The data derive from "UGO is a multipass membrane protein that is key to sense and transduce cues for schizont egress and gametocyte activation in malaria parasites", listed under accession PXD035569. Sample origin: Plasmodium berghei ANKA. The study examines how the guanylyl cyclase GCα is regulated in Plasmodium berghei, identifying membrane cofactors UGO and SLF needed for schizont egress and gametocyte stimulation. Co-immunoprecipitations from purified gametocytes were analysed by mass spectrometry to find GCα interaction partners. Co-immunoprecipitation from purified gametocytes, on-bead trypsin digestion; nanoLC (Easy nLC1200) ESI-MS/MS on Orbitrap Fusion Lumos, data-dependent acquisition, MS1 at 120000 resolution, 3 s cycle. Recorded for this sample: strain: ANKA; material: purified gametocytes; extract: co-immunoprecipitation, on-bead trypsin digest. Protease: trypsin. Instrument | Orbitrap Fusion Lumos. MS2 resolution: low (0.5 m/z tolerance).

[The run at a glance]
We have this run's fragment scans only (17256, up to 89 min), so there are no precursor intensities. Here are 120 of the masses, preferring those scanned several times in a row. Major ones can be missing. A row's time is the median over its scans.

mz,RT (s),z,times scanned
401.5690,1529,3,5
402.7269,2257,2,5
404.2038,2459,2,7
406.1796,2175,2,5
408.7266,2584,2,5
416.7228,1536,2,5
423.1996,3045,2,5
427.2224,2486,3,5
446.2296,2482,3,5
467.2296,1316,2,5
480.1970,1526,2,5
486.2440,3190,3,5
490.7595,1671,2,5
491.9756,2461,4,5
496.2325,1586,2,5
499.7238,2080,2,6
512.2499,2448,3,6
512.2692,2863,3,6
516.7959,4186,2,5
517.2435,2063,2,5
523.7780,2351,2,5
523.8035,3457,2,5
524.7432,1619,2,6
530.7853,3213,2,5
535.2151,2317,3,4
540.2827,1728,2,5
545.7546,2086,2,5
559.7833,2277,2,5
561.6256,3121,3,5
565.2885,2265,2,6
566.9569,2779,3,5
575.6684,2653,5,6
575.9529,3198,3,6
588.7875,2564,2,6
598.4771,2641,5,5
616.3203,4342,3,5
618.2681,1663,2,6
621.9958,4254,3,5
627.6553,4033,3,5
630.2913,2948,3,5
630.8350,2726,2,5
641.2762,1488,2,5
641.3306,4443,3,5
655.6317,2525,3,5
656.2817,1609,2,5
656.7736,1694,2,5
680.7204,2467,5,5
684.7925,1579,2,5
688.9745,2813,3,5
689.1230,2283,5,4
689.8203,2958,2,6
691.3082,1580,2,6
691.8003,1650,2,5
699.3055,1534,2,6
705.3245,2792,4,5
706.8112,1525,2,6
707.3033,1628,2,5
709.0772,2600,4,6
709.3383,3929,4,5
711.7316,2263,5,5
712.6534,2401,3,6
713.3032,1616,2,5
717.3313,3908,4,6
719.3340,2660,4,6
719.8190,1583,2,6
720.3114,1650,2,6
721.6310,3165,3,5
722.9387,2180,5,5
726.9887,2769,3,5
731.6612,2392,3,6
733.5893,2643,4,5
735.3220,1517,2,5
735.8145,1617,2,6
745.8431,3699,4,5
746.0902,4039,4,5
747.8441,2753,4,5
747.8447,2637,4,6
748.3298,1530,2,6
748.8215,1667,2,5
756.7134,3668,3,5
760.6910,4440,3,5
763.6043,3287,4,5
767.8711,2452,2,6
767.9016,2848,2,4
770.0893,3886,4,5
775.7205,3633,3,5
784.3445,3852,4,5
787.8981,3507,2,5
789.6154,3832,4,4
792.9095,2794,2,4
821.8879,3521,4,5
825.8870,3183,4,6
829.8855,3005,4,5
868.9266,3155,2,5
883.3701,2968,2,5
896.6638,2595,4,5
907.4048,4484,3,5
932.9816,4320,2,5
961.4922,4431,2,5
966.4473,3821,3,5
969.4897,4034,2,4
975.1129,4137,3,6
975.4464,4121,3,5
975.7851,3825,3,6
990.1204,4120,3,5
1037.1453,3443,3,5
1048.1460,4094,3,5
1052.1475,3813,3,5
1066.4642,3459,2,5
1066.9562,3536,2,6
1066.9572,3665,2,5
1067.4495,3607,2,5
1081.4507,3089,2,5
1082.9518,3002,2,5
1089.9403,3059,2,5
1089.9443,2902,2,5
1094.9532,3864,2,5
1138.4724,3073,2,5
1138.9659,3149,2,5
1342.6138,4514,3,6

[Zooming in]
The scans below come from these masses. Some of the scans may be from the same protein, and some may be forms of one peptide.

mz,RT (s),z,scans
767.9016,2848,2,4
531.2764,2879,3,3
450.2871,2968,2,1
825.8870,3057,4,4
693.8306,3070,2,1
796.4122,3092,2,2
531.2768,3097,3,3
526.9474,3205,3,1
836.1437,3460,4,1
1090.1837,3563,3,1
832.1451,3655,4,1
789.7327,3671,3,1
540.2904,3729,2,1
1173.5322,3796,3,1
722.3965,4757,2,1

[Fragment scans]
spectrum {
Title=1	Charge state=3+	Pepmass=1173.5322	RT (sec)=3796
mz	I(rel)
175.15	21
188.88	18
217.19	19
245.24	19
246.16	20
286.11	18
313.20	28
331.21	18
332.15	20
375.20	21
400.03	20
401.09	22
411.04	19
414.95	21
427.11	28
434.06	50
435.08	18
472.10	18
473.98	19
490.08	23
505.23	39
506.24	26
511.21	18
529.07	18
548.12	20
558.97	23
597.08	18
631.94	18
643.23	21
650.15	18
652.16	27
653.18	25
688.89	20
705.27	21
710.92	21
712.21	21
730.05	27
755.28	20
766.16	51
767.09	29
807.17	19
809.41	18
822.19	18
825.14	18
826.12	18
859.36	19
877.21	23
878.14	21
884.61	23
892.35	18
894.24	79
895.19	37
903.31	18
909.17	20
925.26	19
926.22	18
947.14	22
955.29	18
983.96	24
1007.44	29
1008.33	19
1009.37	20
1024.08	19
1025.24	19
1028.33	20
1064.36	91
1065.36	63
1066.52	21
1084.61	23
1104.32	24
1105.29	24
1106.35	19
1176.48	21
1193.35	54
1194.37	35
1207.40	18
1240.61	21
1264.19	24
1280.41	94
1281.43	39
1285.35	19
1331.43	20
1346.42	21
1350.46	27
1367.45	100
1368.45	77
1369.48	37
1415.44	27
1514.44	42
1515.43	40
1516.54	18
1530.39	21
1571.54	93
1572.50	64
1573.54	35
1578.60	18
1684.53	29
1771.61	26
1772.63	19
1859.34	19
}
Peak labels:
m/z 434.06: y4
m/z 505.23: y5
m/z 652.16: y6
m/z 766.16: y7
m/z 894.24: y8
m/z 1007.44: y9
m/z 1064.36: y10
m/z 1193.35: y11
m/z 597.08: y11^2
m/z 1280.41: y12
m/z 1367.45: y13
m/z 1571.54: y15
m/z 1684.53: y16
m/z 1771.61: y17
m/z 1207.40: y23^2
m/z 490.08: b5
m/z 903.31: b9
m/z 1104.32: b11
m/z 1415.44: b14
m/z 1530.39: b15
m/z 1350.46: y13-17
m/z 558.97: b6-18
m/z 877.21: y8-17 or y17-18^2
m/z 1514.44: y14 or y29^2
m/z 435.08: y4+i
m/z 767.09: y7+i
m/z 895.19: y8+i
m/z 1008.33: y9+i
m/z 1065.36: y10+i
m/z 1194.37: y11+i
m/z 1281.43: y12+i
m/z 1368.45: y13+i
m/z 1572.50: y15+i
m/z 1772.63: y17+i
Leading candidate: GTSEDSKPTNSPVDDESSLGFSSEGIQNFASTAR as its M+1 isotope
Estimated confidence: very likely
Protein: Exported protein 1 (PBANKA_0926700, A0A509AQ14)

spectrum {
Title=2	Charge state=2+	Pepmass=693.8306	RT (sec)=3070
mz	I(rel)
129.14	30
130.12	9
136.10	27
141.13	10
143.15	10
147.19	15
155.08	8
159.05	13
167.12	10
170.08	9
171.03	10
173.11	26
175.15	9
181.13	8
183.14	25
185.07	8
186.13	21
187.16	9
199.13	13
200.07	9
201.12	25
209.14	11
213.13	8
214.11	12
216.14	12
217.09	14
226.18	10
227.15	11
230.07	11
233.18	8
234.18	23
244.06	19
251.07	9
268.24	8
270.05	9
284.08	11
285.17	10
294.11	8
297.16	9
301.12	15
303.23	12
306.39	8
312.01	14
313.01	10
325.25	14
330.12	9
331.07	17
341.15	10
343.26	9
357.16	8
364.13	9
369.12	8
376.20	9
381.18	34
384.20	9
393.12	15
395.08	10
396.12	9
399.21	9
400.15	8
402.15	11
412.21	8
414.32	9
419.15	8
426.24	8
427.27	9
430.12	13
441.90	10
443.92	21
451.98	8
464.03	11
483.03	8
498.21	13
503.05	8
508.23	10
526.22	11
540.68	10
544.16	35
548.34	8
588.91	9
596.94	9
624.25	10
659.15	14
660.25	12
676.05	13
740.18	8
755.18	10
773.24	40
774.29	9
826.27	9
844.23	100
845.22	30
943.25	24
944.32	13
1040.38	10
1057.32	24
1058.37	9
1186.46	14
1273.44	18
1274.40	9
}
Peak labels:
m/z 147.19: y1
m/z 234.18: y2
m/z 381.18: y3
m/z 544.16: y4
m/z 659.15: y5
m/z 773.24: y6
m/z 844.23: y7
m/z 943.25: y8
m/z 1057.32: y9
m/z 1186.46: y10
m/z 1273.44: y11
m/z 201.12: b2
m/z 330.12: b3
m/z 443.92: b4
m/z 129.14: y1-18
m/z 183.14: b2-18
m/z 312.01: b3-18
m/z 173.11: a2
m/z 526.22: b5-17 or y4-18
m/z 826.27: b8-17 or y7-18
m/z 136.10: immonium Y
m/z 774.29: y6+i
m/z 845.22: y7+i
m/z 944.32: y8+i
m/z 1058.37: y9+i
m/z 1274.40: y11+i
Leading candidate: LSENVANDYFSK
Estimated confidence: near certain
Protein: High molecular weight rhoptry protein 2 (RhopH2, A0A509AKZ5)

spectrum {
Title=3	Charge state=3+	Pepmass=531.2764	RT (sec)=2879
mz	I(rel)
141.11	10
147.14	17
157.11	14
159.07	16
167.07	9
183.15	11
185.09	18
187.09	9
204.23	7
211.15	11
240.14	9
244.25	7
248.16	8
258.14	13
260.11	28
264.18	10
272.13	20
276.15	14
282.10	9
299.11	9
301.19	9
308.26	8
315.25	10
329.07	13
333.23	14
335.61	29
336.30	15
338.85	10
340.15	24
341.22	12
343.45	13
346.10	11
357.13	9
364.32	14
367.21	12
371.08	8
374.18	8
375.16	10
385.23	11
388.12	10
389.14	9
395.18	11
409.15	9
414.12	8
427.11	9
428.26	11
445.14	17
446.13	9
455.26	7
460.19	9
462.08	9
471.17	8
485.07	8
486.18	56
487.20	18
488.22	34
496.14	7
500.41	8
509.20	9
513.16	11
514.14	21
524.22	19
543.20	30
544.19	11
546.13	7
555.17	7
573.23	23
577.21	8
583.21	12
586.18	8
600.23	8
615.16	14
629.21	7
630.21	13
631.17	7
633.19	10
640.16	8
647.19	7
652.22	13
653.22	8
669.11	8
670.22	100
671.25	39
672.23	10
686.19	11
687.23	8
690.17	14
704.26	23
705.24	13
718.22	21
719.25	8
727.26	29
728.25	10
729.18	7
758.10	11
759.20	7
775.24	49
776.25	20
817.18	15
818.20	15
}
Peak labels:
m/z 276.15: y2
m/z 389.14: y3
m/z 486.18: y4
m/z 573.23: y5
m/z 670.22: y6
m/z 409.15: y7^2
m/z 346.10: b2
m/z 445.14: b3
m/z 546.13: b4
m/z 633.19: b5
m/z 704.26: b6
m/z 775.24: b7
m/z 388.12: b7^2
m/z 371.08: y3-18
m/z 555.17: y5-18
m/z 471.17: y9-18^2
m/z 329.07: b2-17
m/z 427.11: b3-18
m/z 686.19: b6-18
m/z 487.20: y4+i
m/z 671.25: y6+i
m/z 705.24: b6+i
m/z 776.25: b7+i
Leading candidate: (cam)-C(cam)KVTSAAFPSPIEK
Estimated confidence: toss-up
Could also be: C(cam)K(cam)VTSAAFPSPIEK (long shot)
Same sequence; the site is what is uncertain.

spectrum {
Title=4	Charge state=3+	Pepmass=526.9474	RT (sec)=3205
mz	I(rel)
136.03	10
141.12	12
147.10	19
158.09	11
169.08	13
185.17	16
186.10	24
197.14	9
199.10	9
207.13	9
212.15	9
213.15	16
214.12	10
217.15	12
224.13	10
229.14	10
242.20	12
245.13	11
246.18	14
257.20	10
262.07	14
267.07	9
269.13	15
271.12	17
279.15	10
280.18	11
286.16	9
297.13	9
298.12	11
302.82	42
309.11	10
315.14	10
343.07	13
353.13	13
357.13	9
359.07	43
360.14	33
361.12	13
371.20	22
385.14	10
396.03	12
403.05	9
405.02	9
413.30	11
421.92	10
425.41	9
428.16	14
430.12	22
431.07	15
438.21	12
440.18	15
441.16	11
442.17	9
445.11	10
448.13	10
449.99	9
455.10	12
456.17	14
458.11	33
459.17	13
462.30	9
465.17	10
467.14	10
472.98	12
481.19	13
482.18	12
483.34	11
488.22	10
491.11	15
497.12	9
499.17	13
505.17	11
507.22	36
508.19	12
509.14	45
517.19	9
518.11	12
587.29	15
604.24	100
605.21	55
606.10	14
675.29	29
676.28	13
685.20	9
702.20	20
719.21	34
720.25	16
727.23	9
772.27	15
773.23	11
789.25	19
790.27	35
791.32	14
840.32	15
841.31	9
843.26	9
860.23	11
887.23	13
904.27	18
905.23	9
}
Peak labels:
m/z 147.10: y1
m/z 246.18: y2
m/z 360.14: y3
m/z 507.22: y4
m/z 604.24: y5
m/z 675.29: y6
m/z 789.25: y7
m/z 371.20: b3
m/z 458.11: b4
m/z 719.21: b6
m/z 790.27: b7
m/z 904.27: b8
m/z 353.13: b3-18
m/z 440.18: b4-18
m/z 702.20: b6-17
m/z 302.82: y5^2 or b5^2
m/z 343.07: y3-17 or a3
m/z 488.22: b9^2 or y9^2
m/z 459.17: b4+i
m/z 508.19: y4+i
m/z 676.28: y6+i
m/z 720.25: b6+i
m/z 791.32: b7+i
m/z 905.23: b8+i
Leading candidate: KLESFNANAPFNVK
Estimated confidence: near certain
Protein: Cytoadherence linked asexual protein, putative (PBANKA_1400600, A0A509APX9)

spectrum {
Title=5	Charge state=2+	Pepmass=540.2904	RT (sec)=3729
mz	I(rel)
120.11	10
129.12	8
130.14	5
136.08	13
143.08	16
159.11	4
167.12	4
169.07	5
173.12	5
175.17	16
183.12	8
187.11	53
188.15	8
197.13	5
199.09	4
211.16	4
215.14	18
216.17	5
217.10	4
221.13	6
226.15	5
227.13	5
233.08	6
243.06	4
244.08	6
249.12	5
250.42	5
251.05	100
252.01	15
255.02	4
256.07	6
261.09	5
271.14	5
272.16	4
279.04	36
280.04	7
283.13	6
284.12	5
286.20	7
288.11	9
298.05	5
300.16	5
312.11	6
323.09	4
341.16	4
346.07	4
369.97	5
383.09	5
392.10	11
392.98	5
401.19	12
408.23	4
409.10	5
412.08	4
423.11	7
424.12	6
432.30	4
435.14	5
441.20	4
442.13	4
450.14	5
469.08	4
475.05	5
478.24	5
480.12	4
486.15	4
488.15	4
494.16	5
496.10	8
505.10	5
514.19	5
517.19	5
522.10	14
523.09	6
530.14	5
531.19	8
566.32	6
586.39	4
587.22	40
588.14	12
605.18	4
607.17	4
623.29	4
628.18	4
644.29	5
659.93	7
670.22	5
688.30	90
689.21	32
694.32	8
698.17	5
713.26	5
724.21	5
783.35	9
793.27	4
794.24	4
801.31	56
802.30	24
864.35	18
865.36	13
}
Peak labels:
m/z 175.17: y1
m/z 288.11: y2
m/z 401.19: y3
m/z 587.22: y5
m/z 688.30: y6
m/z 801.31: y7
m/z 279.04: b2
m/z 392.10: b3
m/z 271.14: y2-17
m/z 783.35: y7-18
m/z 261.09: b2-18
m/z 251.05: a2
m/z 136.08: immonium Y
m/z 588.14: y5+i
m/z 689.21: y6+i
m/z 802.30: y7+i
Leading candidate: DYLTGELIR
Estimated confidence: near certain
Protein: High molecular weight rhoptry protein 2 (RhopH2, A0A509AKZ5)

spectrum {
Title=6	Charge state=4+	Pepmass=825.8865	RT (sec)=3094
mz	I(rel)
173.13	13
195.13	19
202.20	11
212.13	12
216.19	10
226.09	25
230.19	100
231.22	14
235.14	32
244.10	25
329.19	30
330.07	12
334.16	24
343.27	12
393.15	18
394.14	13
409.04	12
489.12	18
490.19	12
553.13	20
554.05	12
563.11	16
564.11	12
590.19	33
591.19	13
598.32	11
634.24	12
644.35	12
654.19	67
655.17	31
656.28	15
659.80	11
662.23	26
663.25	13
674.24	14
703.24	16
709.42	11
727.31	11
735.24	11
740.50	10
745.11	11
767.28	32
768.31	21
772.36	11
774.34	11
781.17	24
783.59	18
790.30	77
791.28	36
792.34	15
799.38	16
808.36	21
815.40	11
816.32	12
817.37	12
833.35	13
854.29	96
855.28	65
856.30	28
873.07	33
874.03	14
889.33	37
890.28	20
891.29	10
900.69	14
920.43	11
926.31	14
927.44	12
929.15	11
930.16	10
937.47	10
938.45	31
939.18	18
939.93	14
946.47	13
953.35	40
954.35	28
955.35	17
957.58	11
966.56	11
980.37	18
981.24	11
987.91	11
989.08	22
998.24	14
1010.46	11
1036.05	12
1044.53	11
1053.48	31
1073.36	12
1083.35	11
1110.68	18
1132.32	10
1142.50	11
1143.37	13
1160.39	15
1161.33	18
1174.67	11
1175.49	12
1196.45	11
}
Peak labels:
m/z 393.15: y3
m/z 553.13: y4
m/z 654.19: y5
m/z 767.28: y6
m/z 854.29: y7
m/z 953.35: y8
m/z 1196.45: y10
m/z 329.19: b3
m/z 563.11: b5
m/z 662.23: b6
m/z 926.31: b8
m/z 1073.36: b9
m/z 1160.39: b10
m/z 873.07: b15^2
m/z 938.45: b16^2
m/z 989.08: b17^2
m/z 1053.48: b18^2
m/z 1174.67: b20^2
m/z 634.24: a6
m/z 808.36: b14^2 or b7-17
m/z 655.17: y5+i
m/z 663.25: b6+i
m/z 855.28: y7+i
m/z 954.35: y8+i
Leading candidate: TQVPHVYTM(ox)SPTKEEMTQNEVSITC(cam)M(ox)VK
Estimated confidence: near certain

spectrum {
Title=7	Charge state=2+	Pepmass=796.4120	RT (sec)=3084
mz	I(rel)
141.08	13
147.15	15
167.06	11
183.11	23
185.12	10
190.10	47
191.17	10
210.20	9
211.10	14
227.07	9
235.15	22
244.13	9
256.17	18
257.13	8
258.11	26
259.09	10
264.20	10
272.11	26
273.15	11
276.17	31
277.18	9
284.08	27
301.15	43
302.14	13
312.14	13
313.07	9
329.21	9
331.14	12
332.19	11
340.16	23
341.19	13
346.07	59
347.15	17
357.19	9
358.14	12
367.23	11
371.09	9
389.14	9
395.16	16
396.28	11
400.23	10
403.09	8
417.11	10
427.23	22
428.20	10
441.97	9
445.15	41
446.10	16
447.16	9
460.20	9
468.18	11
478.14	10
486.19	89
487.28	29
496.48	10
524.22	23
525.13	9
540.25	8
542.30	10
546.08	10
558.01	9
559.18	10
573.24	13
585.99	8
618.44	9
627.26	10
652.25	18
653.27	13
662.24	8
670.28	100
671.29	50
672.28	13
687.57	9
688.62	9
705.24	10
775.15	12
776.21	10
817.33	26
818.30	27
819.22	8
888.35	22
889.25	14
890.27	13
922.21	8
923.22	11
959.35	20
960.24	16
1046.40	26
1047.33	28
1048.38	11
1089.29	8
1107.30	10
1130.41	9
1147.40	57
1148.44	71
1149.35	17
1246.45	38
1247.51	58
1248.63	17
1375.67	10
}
Peak labels:
m/z 147.15: y1
m/z 276.17: y2
m/z 389.14: y3
m/z 486.19: y4
m/z 573.24: y5
m/z 670.28: y6
m/z 817.33: y7
m/z 888.35: y8
m/z 959.35: y9
m/z 1046.40: y10
m/z 1147.40: y11
m/z 1246.45: y12
m/z 346.07: b2
m/z 445.15: b3
m/z 546.08: b4
m/z 371.09: y3-18
m/z 468.18: y4-18
m/z 652.25: y6-18
m/z 190.10: a1
m/z 417.11: a3
m/z 446.10: b3+i
m/z 487.28: y4+i
m/z 671.29: y6+i
m/z 889.25: y8+i
Leading candidate: (cam)-C(cam)KVTSAAFPSPIEK
Estimated confidence: toss-up
Could also be: C(cam)K(cam)VTSAAFPSPIEK (long shot)
Same sequence; the site is what is uncertain.

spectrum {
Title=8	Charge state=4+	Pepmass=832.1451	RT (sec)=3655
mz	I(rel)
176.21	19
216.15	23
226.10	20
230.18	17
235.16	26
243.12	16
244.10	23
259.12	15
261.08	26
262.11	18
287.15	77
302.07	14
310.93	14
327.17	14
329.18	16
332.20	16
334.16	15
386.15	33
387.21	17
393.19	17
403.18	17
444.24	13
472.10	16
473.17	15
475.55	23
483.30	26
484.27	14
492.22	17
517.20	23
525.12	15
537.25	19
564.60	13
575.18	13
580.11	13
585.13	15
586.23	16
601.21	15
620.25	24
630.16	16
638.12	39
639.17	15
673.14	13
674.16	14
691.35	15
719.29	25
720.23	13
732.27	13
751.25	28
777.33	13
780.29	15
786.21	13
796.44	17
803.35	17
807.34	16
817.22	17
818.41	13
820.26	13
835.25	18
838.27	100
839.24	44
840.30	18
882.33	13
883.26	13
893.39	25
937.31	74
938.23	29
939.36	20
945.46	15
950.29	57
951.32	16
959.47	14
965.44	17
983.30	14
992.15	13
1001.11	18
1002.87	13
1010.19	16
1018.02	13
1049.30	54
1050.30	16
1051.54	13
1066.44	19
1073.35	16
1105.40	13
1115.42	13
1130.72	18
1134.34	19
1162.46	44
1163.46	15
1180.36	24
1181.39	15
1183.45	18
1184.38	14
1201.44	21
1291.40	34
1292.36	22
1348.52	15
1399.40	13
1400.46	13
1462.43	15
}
Peak labels:
m/z 537.25: y4
m/z 638.12: y5
m/z 751.25: y6
m/z 838.27: y7
m/z 937.31: y8
m/z 1066.44: y9
m/z 1180.36: y10
m/z 835.25: y14^2
m/z 287.15: b2
m/z 386.15: b3
m/z 620.25: b5
m/z 719.29: b6
m/z 882.33: b7
m/z 983.30: b8
m/z 492.22: b8^2
m/z 1201.44: b10
m/z 601.21: b10^2
m/z 893.39: b15^2
m/z 1073.35: b18^2
m/z 1130.72: b19^2
m/z 1049.30: y9-17
m/z 1162.46: y10-18
m/z 1291.40: y11-17
m/z 965.44: b8-18
m/z 1183.45: b10-18
m/z 259.12: a2
m/z 950.29: b16-18^2 or b16-17^2
m/z 639.17: y5+i
m/z 720.23: b6+i
m/z 839.24: y7+i
m/z 938.23: y8+i
m/z 1050.30: y9-17+i
m/z 1163.46: y10-18+i
m/z 1181.39: y10+i
m/z 1184.38: b10-18+i
m/z 1292.36: y11-17+i
Leading candidate: (cam)-TQVPHVYTMSPTKEEMTQNEVSITC(cam)MVK
Estimated confidence: likely
Could also be: TQVPH(cam)VYTMSPTKEEMTQNEVSITC(cam)MVK (long shot)
Same sequence; the site is what is uncertain.

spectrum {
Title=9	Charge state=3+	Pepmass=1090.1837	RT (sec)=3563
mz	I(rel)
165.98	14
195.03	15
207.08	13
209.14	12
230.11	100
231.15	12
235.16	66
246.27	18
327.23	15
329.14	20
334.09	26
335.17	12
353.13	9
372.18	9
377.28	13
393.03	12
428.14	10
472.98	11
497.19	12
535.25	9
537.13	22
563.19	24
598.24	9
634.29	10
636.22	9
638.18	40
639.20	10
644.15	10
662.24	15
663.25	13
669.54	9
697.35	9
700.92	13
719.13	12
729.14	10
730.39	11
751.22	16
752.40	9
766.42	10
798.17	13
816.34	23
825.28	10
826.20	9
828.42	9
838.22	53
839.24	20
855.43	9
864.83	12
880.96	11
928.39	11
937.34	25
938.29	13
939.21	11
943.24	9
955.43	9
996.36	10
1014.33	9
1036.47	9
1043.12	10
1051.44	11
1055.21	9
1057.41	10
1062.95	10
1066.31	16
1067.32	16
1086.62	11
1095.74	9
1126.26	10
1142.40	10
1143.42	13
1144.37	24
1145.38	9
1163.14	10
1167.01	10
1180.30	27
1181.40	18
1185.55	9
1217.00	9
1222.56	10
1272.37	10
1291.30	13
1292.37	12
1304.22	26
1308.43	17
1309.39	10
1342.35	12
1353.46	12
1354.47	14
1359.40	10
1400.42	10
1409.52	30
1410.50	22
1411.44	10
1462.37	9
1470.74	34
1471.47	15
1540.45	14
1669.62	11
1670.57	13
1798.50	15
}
Compared with scan 6, this peptide measures about 31.99 Da lighter. Shared peaks include scan 6's b3, b5 and b6.
Peak labels:
m/z 377.28: y3
m/z 537.13: y4
m/z 638.18: y5
m/z 751.22: y6
m/z 838.22: y7
m/z 937.34: y8
m/z 1066.31: y9
m/z 1180.30: y10
m/z 1308.43: y11
m/z 1409.52: y12
m/z 1540.45: y13
m/z 1669.62: y14
m/z 1798.50: y15
m/z 1014.33: y17^2
m/z 1062.95: y18^2
m/z 1222.56: y21^2
m/z 1304.22: y22^2
m/z 1353.46: y23^2
m/z 230.11: b2
m/z 329.14: b3
m/z 563.19: b5
m/z 662.24: b6
m/z 825.28: b7
m/z 1057.41: b9
m/z 1144.37: b10
m/z 1342.35: b12
m/z 864.83: b15^2
m/z 644.15: b6-18
m/z 1470.74: y25^2 or b13
m/z 639.20: y5+i
m/z 752.40: y6+i
m/z 839.24: y7+i
m/z 938.29: y8+i
m/z 1145.38: b10+i
m/z 1181.40: y10+i
m/z 1309.39: y11+i
m/z 1410.50: y12+i
m/z 1670.57: y14+i
Leading candidate: TQVPHVYTMSPTKEEMTQNEVSITC(cam)MVK
Estimated confidence: near certain

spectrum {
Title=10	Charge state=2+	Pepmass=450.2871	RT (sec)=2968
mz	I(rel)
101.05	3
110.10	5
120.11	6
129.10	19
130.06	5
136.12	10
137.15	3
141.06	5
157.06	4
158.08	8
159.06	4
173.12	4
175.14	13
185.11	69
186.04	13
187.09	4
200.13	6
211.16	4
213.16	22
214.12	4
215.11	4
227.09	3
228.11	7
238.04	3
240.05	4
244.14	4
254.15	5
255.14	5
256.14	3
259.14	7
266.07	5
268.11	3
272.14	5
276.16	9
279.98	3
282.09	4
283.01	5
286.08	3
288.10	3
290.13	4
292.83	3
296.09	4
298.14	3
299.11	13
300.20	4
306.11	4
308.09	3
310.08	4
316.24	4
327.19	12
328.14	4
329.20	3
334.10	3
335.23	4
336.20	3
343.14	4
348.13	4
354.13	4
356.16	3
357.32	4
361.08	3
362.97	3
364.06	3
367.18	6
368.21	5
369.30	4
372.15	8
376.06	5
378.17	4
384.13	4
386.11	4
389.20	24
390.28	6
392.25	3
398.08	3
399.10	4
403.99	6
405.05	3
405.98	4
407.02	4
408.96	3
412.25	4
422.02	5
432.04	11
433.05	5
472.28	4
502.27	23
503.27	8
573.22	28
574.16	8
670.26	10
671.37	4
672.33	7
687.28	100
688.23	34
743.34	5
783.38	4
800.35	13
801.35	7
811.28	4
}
Peak labels:
m/z 175.14: y1
m/z 276.16: y2
m/z 389.20: y3
m/z 502.27: y4
m/z 573.22: y5
m/z 687.28: y6
m/z 800.35: y7
m/z 213.16: b2
m/z 327.19: b3
m/z 157.06: y1-18
m/z 158.08: y1-17
m/z 259.14: y2-17
m/z 372.15: y3-17
m/z 670.26: y6-17
m/z 783.38: y7-17
m/z 185.11: a2
m/z 299.11: a3
m/z 390.28: y3+i
m/z 503.27: y4+i
m/z 574.16: y5+i
m/z 671.37: y6-17+i
m/z 688.23: y6+i
m/z 801.35: y7+i
Leading candidate: VLNAIITR
Estimated confidence: near certain
Protein: 60S ribosomal protein L23, putative (PBANKA_1346700, A0A509AT43)

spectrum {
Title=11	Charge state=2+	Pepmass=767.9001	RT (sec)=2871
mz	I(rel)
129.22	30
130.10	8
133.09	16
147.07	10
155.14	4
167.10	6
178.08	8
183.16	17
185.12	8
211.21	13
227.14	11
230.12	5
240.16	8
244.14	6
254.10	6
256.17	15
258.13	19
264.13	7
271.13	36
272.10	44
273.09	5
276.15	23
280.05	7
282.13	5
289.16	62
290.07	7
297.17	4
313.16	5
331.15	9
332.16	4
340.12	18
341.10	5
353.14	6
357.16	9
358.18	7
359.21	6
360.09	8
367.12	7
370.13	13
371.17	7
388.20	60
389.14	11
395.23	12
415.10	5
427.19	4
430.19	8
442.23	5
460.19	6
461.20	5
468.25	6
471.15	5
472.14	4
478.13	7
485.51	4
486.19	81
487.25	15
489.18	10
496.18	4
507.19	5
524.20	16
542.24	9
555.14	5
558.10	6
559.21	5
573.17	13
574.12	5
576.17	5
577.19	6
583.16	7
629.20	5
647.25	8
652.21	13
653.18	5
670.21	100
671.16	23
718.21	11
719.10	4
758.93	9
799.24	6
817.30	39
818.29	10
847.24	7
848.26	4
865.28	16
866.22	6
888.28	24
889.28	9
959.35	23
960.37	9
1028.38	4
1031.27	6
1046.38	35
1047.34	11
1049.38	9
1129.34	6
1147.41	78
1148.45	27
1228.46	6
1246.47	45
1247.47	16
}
Peak labels:
m/z 147.07: y1
m/z 276.15: y2
m/z 389.14: y3
m/z 486.19: y4
m/z 573.17: y5
m/z 670.21: y6
m/z 817.30: y7
m/z 888.28: y8
m/z 959.35: y9
m/z 1046.38: y10
m/z 1147.41: y11
m/z 1246.47: y12
m/z 289.16: b2
m/z 388.20: b3
m/z 489.18: b4
m/z 576.17: b5
m/z 647.25: b6
m/z 718.21: b7
m/z 865.28: b8
m/z 1049.38: b10
m/z 555.14: y5-18
m/z 652.21: y6-18
m/z 799.24: y7-18
m/z 1028.38: y10-18
m/z 1228.46: y12-18
m/z 271.13: b2-18
m/z 370.13: b3-18
m/z 558.10: b5-18
m/z 629.20: b6-18
m/z 847.24: b8-18
m/z 1031.27: b10-18
m/z 1129.34: b11-17
m/z 360.09: a3
m/z 758.93: parent-18^2
m/z 487.25: y4+i
m/z 671.16: y6+i
m/z 719.10: b7+i
m/z 818.29: y7+i
m/z 866.22: b8+i
m/z 889.28: y8+i
m/z 960.37: y9+i
m/z 1047.34: y10+i
m/z 1148.45: y11+i
m/z 1247.47: y12+i
Leading candidate: C(cam)KVTSAAFPSPIEK
Estimated confidence: near certain

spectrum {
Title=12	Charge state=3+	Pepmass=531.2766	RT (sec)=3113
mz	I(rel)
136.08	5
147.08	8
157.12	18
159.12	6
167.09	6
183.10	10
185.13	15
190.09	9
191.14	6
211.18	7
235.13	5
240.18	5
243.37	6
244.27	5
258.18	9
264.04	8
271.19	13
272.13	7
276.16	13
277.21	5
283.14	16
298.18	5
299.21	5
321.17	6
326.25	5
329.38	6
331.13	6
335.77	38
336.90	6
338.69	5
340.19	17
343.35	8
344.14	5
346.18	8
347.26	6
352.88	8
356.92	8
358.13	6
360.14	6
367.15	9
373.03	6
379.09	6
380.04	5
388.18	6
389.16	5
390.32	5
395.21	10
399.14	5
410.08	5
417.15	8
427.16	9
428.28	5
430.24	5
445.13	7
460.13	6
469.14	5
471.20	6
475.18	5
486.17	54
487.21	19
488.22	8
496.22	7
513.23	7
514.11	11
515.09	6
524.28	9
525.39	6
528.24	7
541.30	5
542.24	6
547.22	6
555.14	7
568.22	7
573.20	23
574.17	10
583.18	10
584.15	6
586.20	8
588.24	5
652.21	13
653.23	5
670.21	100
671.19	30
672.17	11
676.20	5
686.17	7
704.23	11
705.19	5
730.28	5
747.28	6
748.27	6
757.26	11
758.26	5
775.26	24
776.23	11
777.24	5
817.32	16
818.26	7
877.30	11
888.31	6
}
Peak labels:
m/z 147.08: y1
m/z 276.16: y2
m/z 486.17: y4
m/z 573.20: y5
m/z 670.21: y6
m/z 335.77: y6^2
m/z 817.32: y7
m/z 888.31: y8
m/z 445.13: b3
m/z 704.23: b6
m/z 775.26: b7
m/z 652.21: y6-18
m/z 427.16: b3-18
m/z 757.26: b7-18
m/z 417.15: a3
m/z 487.21: y4+i
m/z 671.19: y6+i
m/z 705.19: b6+i
m/z 776.23: b7+i
m/z 818.26: y7+i
Leading candidate: C(cam)K(cam)VTSAAFPSPIEK
Estimated confidence: toss-up
Could also be: (cam)-C(cam)KVTSAAFPSPIEK (long shot)
Same sequence; the site is what is uncertain.

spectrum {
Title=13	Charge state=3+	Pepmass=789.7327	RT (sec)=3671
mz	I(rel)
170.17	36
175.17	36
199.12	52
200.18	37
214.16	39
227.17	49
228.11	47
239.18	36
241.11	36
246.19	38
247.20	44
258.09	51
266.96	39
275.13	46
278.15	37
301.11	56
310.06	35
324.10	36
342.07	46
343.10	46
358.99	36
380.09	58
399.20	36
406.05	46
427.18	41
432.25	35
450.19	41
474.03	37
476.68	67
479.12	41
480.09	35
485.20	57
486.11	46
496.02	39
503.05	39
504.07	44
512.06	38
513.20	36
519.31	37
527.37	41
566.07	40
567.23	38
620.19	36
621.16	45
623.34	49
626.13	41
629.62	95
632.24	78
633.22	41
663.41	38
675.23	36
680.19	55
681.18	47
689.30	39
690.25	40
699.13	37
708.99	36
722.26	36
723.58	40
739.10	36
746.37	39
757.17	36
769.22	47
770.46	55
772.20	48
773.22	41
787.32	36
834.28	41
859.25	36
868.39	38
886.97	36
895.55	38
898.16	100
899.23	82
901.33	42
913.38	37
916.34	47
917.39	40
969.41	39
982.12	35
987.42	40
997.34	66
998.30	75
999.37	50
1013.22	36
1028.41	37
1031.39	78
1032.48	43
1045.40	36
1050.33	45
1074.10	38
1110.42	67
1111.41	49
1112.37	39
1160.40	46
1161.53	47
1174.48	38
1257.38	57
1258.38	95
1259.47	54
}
Peak labels:
m/z 246.19: y2
m/z 503.05: y4
m/z 859.25: y7
m/z 916.34: y8
m/z 1031.39: y9
m/z 1160.40: y10
m/z 1257.38: y11
m/z 1045.40: y18^2
m/z 406.05: b3
m/z 769.22: b6
m/z 1110.42: b9
m/z 632.24: y5 or b5
m/z 868.39: y15^2 or b15^2
m/z 997.34: b8 or b17^2
m/z 1032.48: y9+i
m/z 1111.41: b9+i
Leading candidate: YNQLIHEVIPEDGNIEEQVK
Estimated confidence: near certain
Protein: High molecular weight rhoptry protein 2 (RhopH2, A0A509AKZ5)

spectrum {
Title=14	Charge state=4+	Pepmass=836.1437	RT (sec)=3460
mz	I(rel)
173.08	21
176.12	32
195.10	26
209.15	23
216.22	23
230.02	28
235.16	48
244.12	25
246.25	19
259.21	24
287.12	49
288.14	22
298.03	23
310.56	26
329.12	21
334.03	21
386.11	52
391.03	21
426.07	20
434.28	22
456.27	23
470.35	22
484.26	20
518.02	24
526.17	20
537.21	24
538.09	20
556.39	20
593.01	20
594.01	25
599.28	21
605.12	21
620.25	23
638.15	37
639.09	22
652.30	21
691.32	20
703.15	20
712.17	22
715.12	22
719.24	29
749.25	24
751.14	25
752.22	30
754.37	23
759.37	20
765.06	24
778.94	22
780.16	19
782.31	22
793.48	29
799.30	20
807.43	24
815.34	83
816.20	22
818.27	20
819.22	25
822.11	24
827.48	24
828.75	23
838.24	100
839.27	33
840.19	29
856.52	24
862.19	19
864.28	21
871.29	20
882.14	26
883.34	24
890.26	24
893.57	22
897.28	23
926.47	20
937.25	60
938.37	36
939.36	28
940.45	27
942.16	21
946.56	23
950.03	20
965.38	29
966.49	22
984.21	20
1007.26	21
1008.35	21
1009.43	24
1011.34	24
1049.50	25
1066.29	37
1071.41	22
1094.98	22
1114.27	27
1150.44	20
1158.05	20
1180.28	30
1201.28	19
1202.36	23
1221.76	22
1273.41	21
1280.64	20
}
Against scan 9, the neutral mass is about 73.02 Da heavier. Shared peaks include scan 9's y4, y5, y6, y7, y8 and y9.
Peak labels:
m/z 537.21: y4
m/z 638.15: y5
m/z 751.14: y6
m/z 838.24: y7
m/z 937.25: y8
m/z 1066.29: y9
m/z 287.12: b2
m/z 386.11: b3
m/z 719.24: b6
m/z 882.14: b7
m/z 1201.28: b10
m/z 828.75: b14^2
m/z 893.57: b15^2
m/z 864.28: b7-18 or b22^3
m/z 1114.27: b9 or y19^2
m/z 1180.28: y10 or y20^2
m/z 839.27: y7+i
m/z 938.37: y8+i
Leading candidate: (cam)-TQVPHVYTMSPTKEEM(ox)TQNEVSITC(cam)MVK
Estimated confidence: likely

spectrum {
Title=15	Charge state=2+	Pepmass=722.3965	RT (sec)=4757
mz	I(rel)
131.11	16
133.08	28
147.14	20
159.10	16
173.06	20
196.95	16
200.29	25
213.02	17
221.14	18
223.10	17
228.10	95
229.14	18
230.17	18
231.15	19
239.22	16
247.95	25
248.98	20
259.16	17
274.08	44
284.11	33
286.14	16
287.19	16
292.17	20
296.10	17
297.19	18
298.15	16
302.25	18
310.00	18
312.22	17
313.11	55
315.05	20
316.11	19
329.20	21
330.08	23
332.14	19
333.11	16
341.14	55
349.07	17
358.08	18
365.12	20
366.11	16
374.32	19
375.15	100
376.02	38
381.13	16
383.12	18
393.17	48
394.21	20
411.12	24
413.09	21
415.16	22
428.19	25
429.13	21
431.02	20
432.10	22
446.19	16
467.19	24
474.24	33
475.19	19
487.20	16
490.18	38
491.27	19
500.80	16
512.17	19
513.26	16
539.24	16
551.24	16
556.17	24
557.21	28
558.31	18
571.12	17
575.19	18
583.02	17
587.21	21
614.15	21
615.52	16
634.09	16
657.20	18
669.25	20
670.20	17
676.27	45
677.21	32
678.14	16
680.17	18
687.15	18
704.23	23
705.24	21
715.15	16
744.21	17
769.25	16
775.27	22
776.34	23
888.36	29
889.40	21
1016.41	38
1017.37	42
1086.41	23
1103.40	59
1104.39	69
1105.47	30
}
Peak labels:
m/z 147.14: y1
m/z 247.95: y2
m/z 490.18: y4
m/z 676.27: y5
m/z 775.27: y6
m/z 888.36: y7
m/z 1016.41: y9
m/z 1103.40: y10
m/z 228.10: b2
m/z 341.14: b3
m/z 428.19: b4
m/z 556.17: b6
m/z 669.25: b7
m/z 411.12: b4-17
m/z 467.19: b5-18
m/z 539.24: b6-17
m/z 313.11: a3
m/z 159.10: immonium W
m/z 889.40: y7+i
Leading candidate: (ac)-ANISGALVWELTK
Estimated confidence: near certain
Protein: 60S ribosomal protein L28, putative (PBANKA_0906500, A0A509AJD2)

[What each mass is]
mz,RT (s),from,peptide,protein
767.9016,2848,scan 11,C(cam)KVTSAAFPSPIEK,-
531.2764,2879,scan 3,(cam)-C(cam)KVTSAAFPSPIEK (uncertain),-
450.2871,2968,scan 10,VLNAIITR,"60S ribosomal protein L23, putative (A0A509AT43)"
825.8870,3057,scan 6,TQVPHVYTM(ox)SPTKEEMTQNEVSITC(cam)M(ox)VK,-
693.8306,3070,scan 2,LSENVANDYFSK,RhopH2
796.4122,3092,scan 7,(cam)-C(cam)KVTSAAFPSPIEK (uncertain),-
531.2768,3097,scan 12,C(cam)K(cam)VTSAAFPSPIEK (only a guess),-
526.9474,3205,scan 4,KLESFNANAPFNVK,"Cytoadherence linked asexual protein, putative (A0A509APX9)"
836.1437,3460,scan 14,(cam)-TQVPHVYTMSPTKEEM(ox)TQNEVSITC(cam)MVK (uncertain),-
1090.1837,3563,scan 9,TQVPHVYTMSPTKEEMTQNEVSITC(cam)MVK,-
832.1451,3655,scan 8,(cam)-TQVPHVYTMSPTKEEMTQNEVSITC(cam)MVK (uncertain),-
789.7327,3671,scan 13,YNQLIHEVIPEDGNIEEQVK,RhopH2
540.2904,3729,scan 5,DYLTGELIR,RhopH2
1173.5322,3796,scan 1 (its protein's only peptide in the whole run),GTSEDSKPTNSPVDDESSLGFSSEGIQNFASTAR as its M+1 isotope,Exported protein 1 (A0A509AQ14) (rests on one peptide)
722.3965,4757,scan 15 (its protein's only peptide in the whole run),(ac)-ANISGALVWELTK,"60S ribosomal protein L28, putative (A0A509AJD2) (rests on one peptide)"

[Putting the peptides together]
- Scans 2, 5 and 13: 3 peptides of High molecular weight rhoptry protein 2 (RhopH2, A0A509AKZ5). These scans cover residues 301-320, 467-478 and 1248-1256 of its 1354 residues.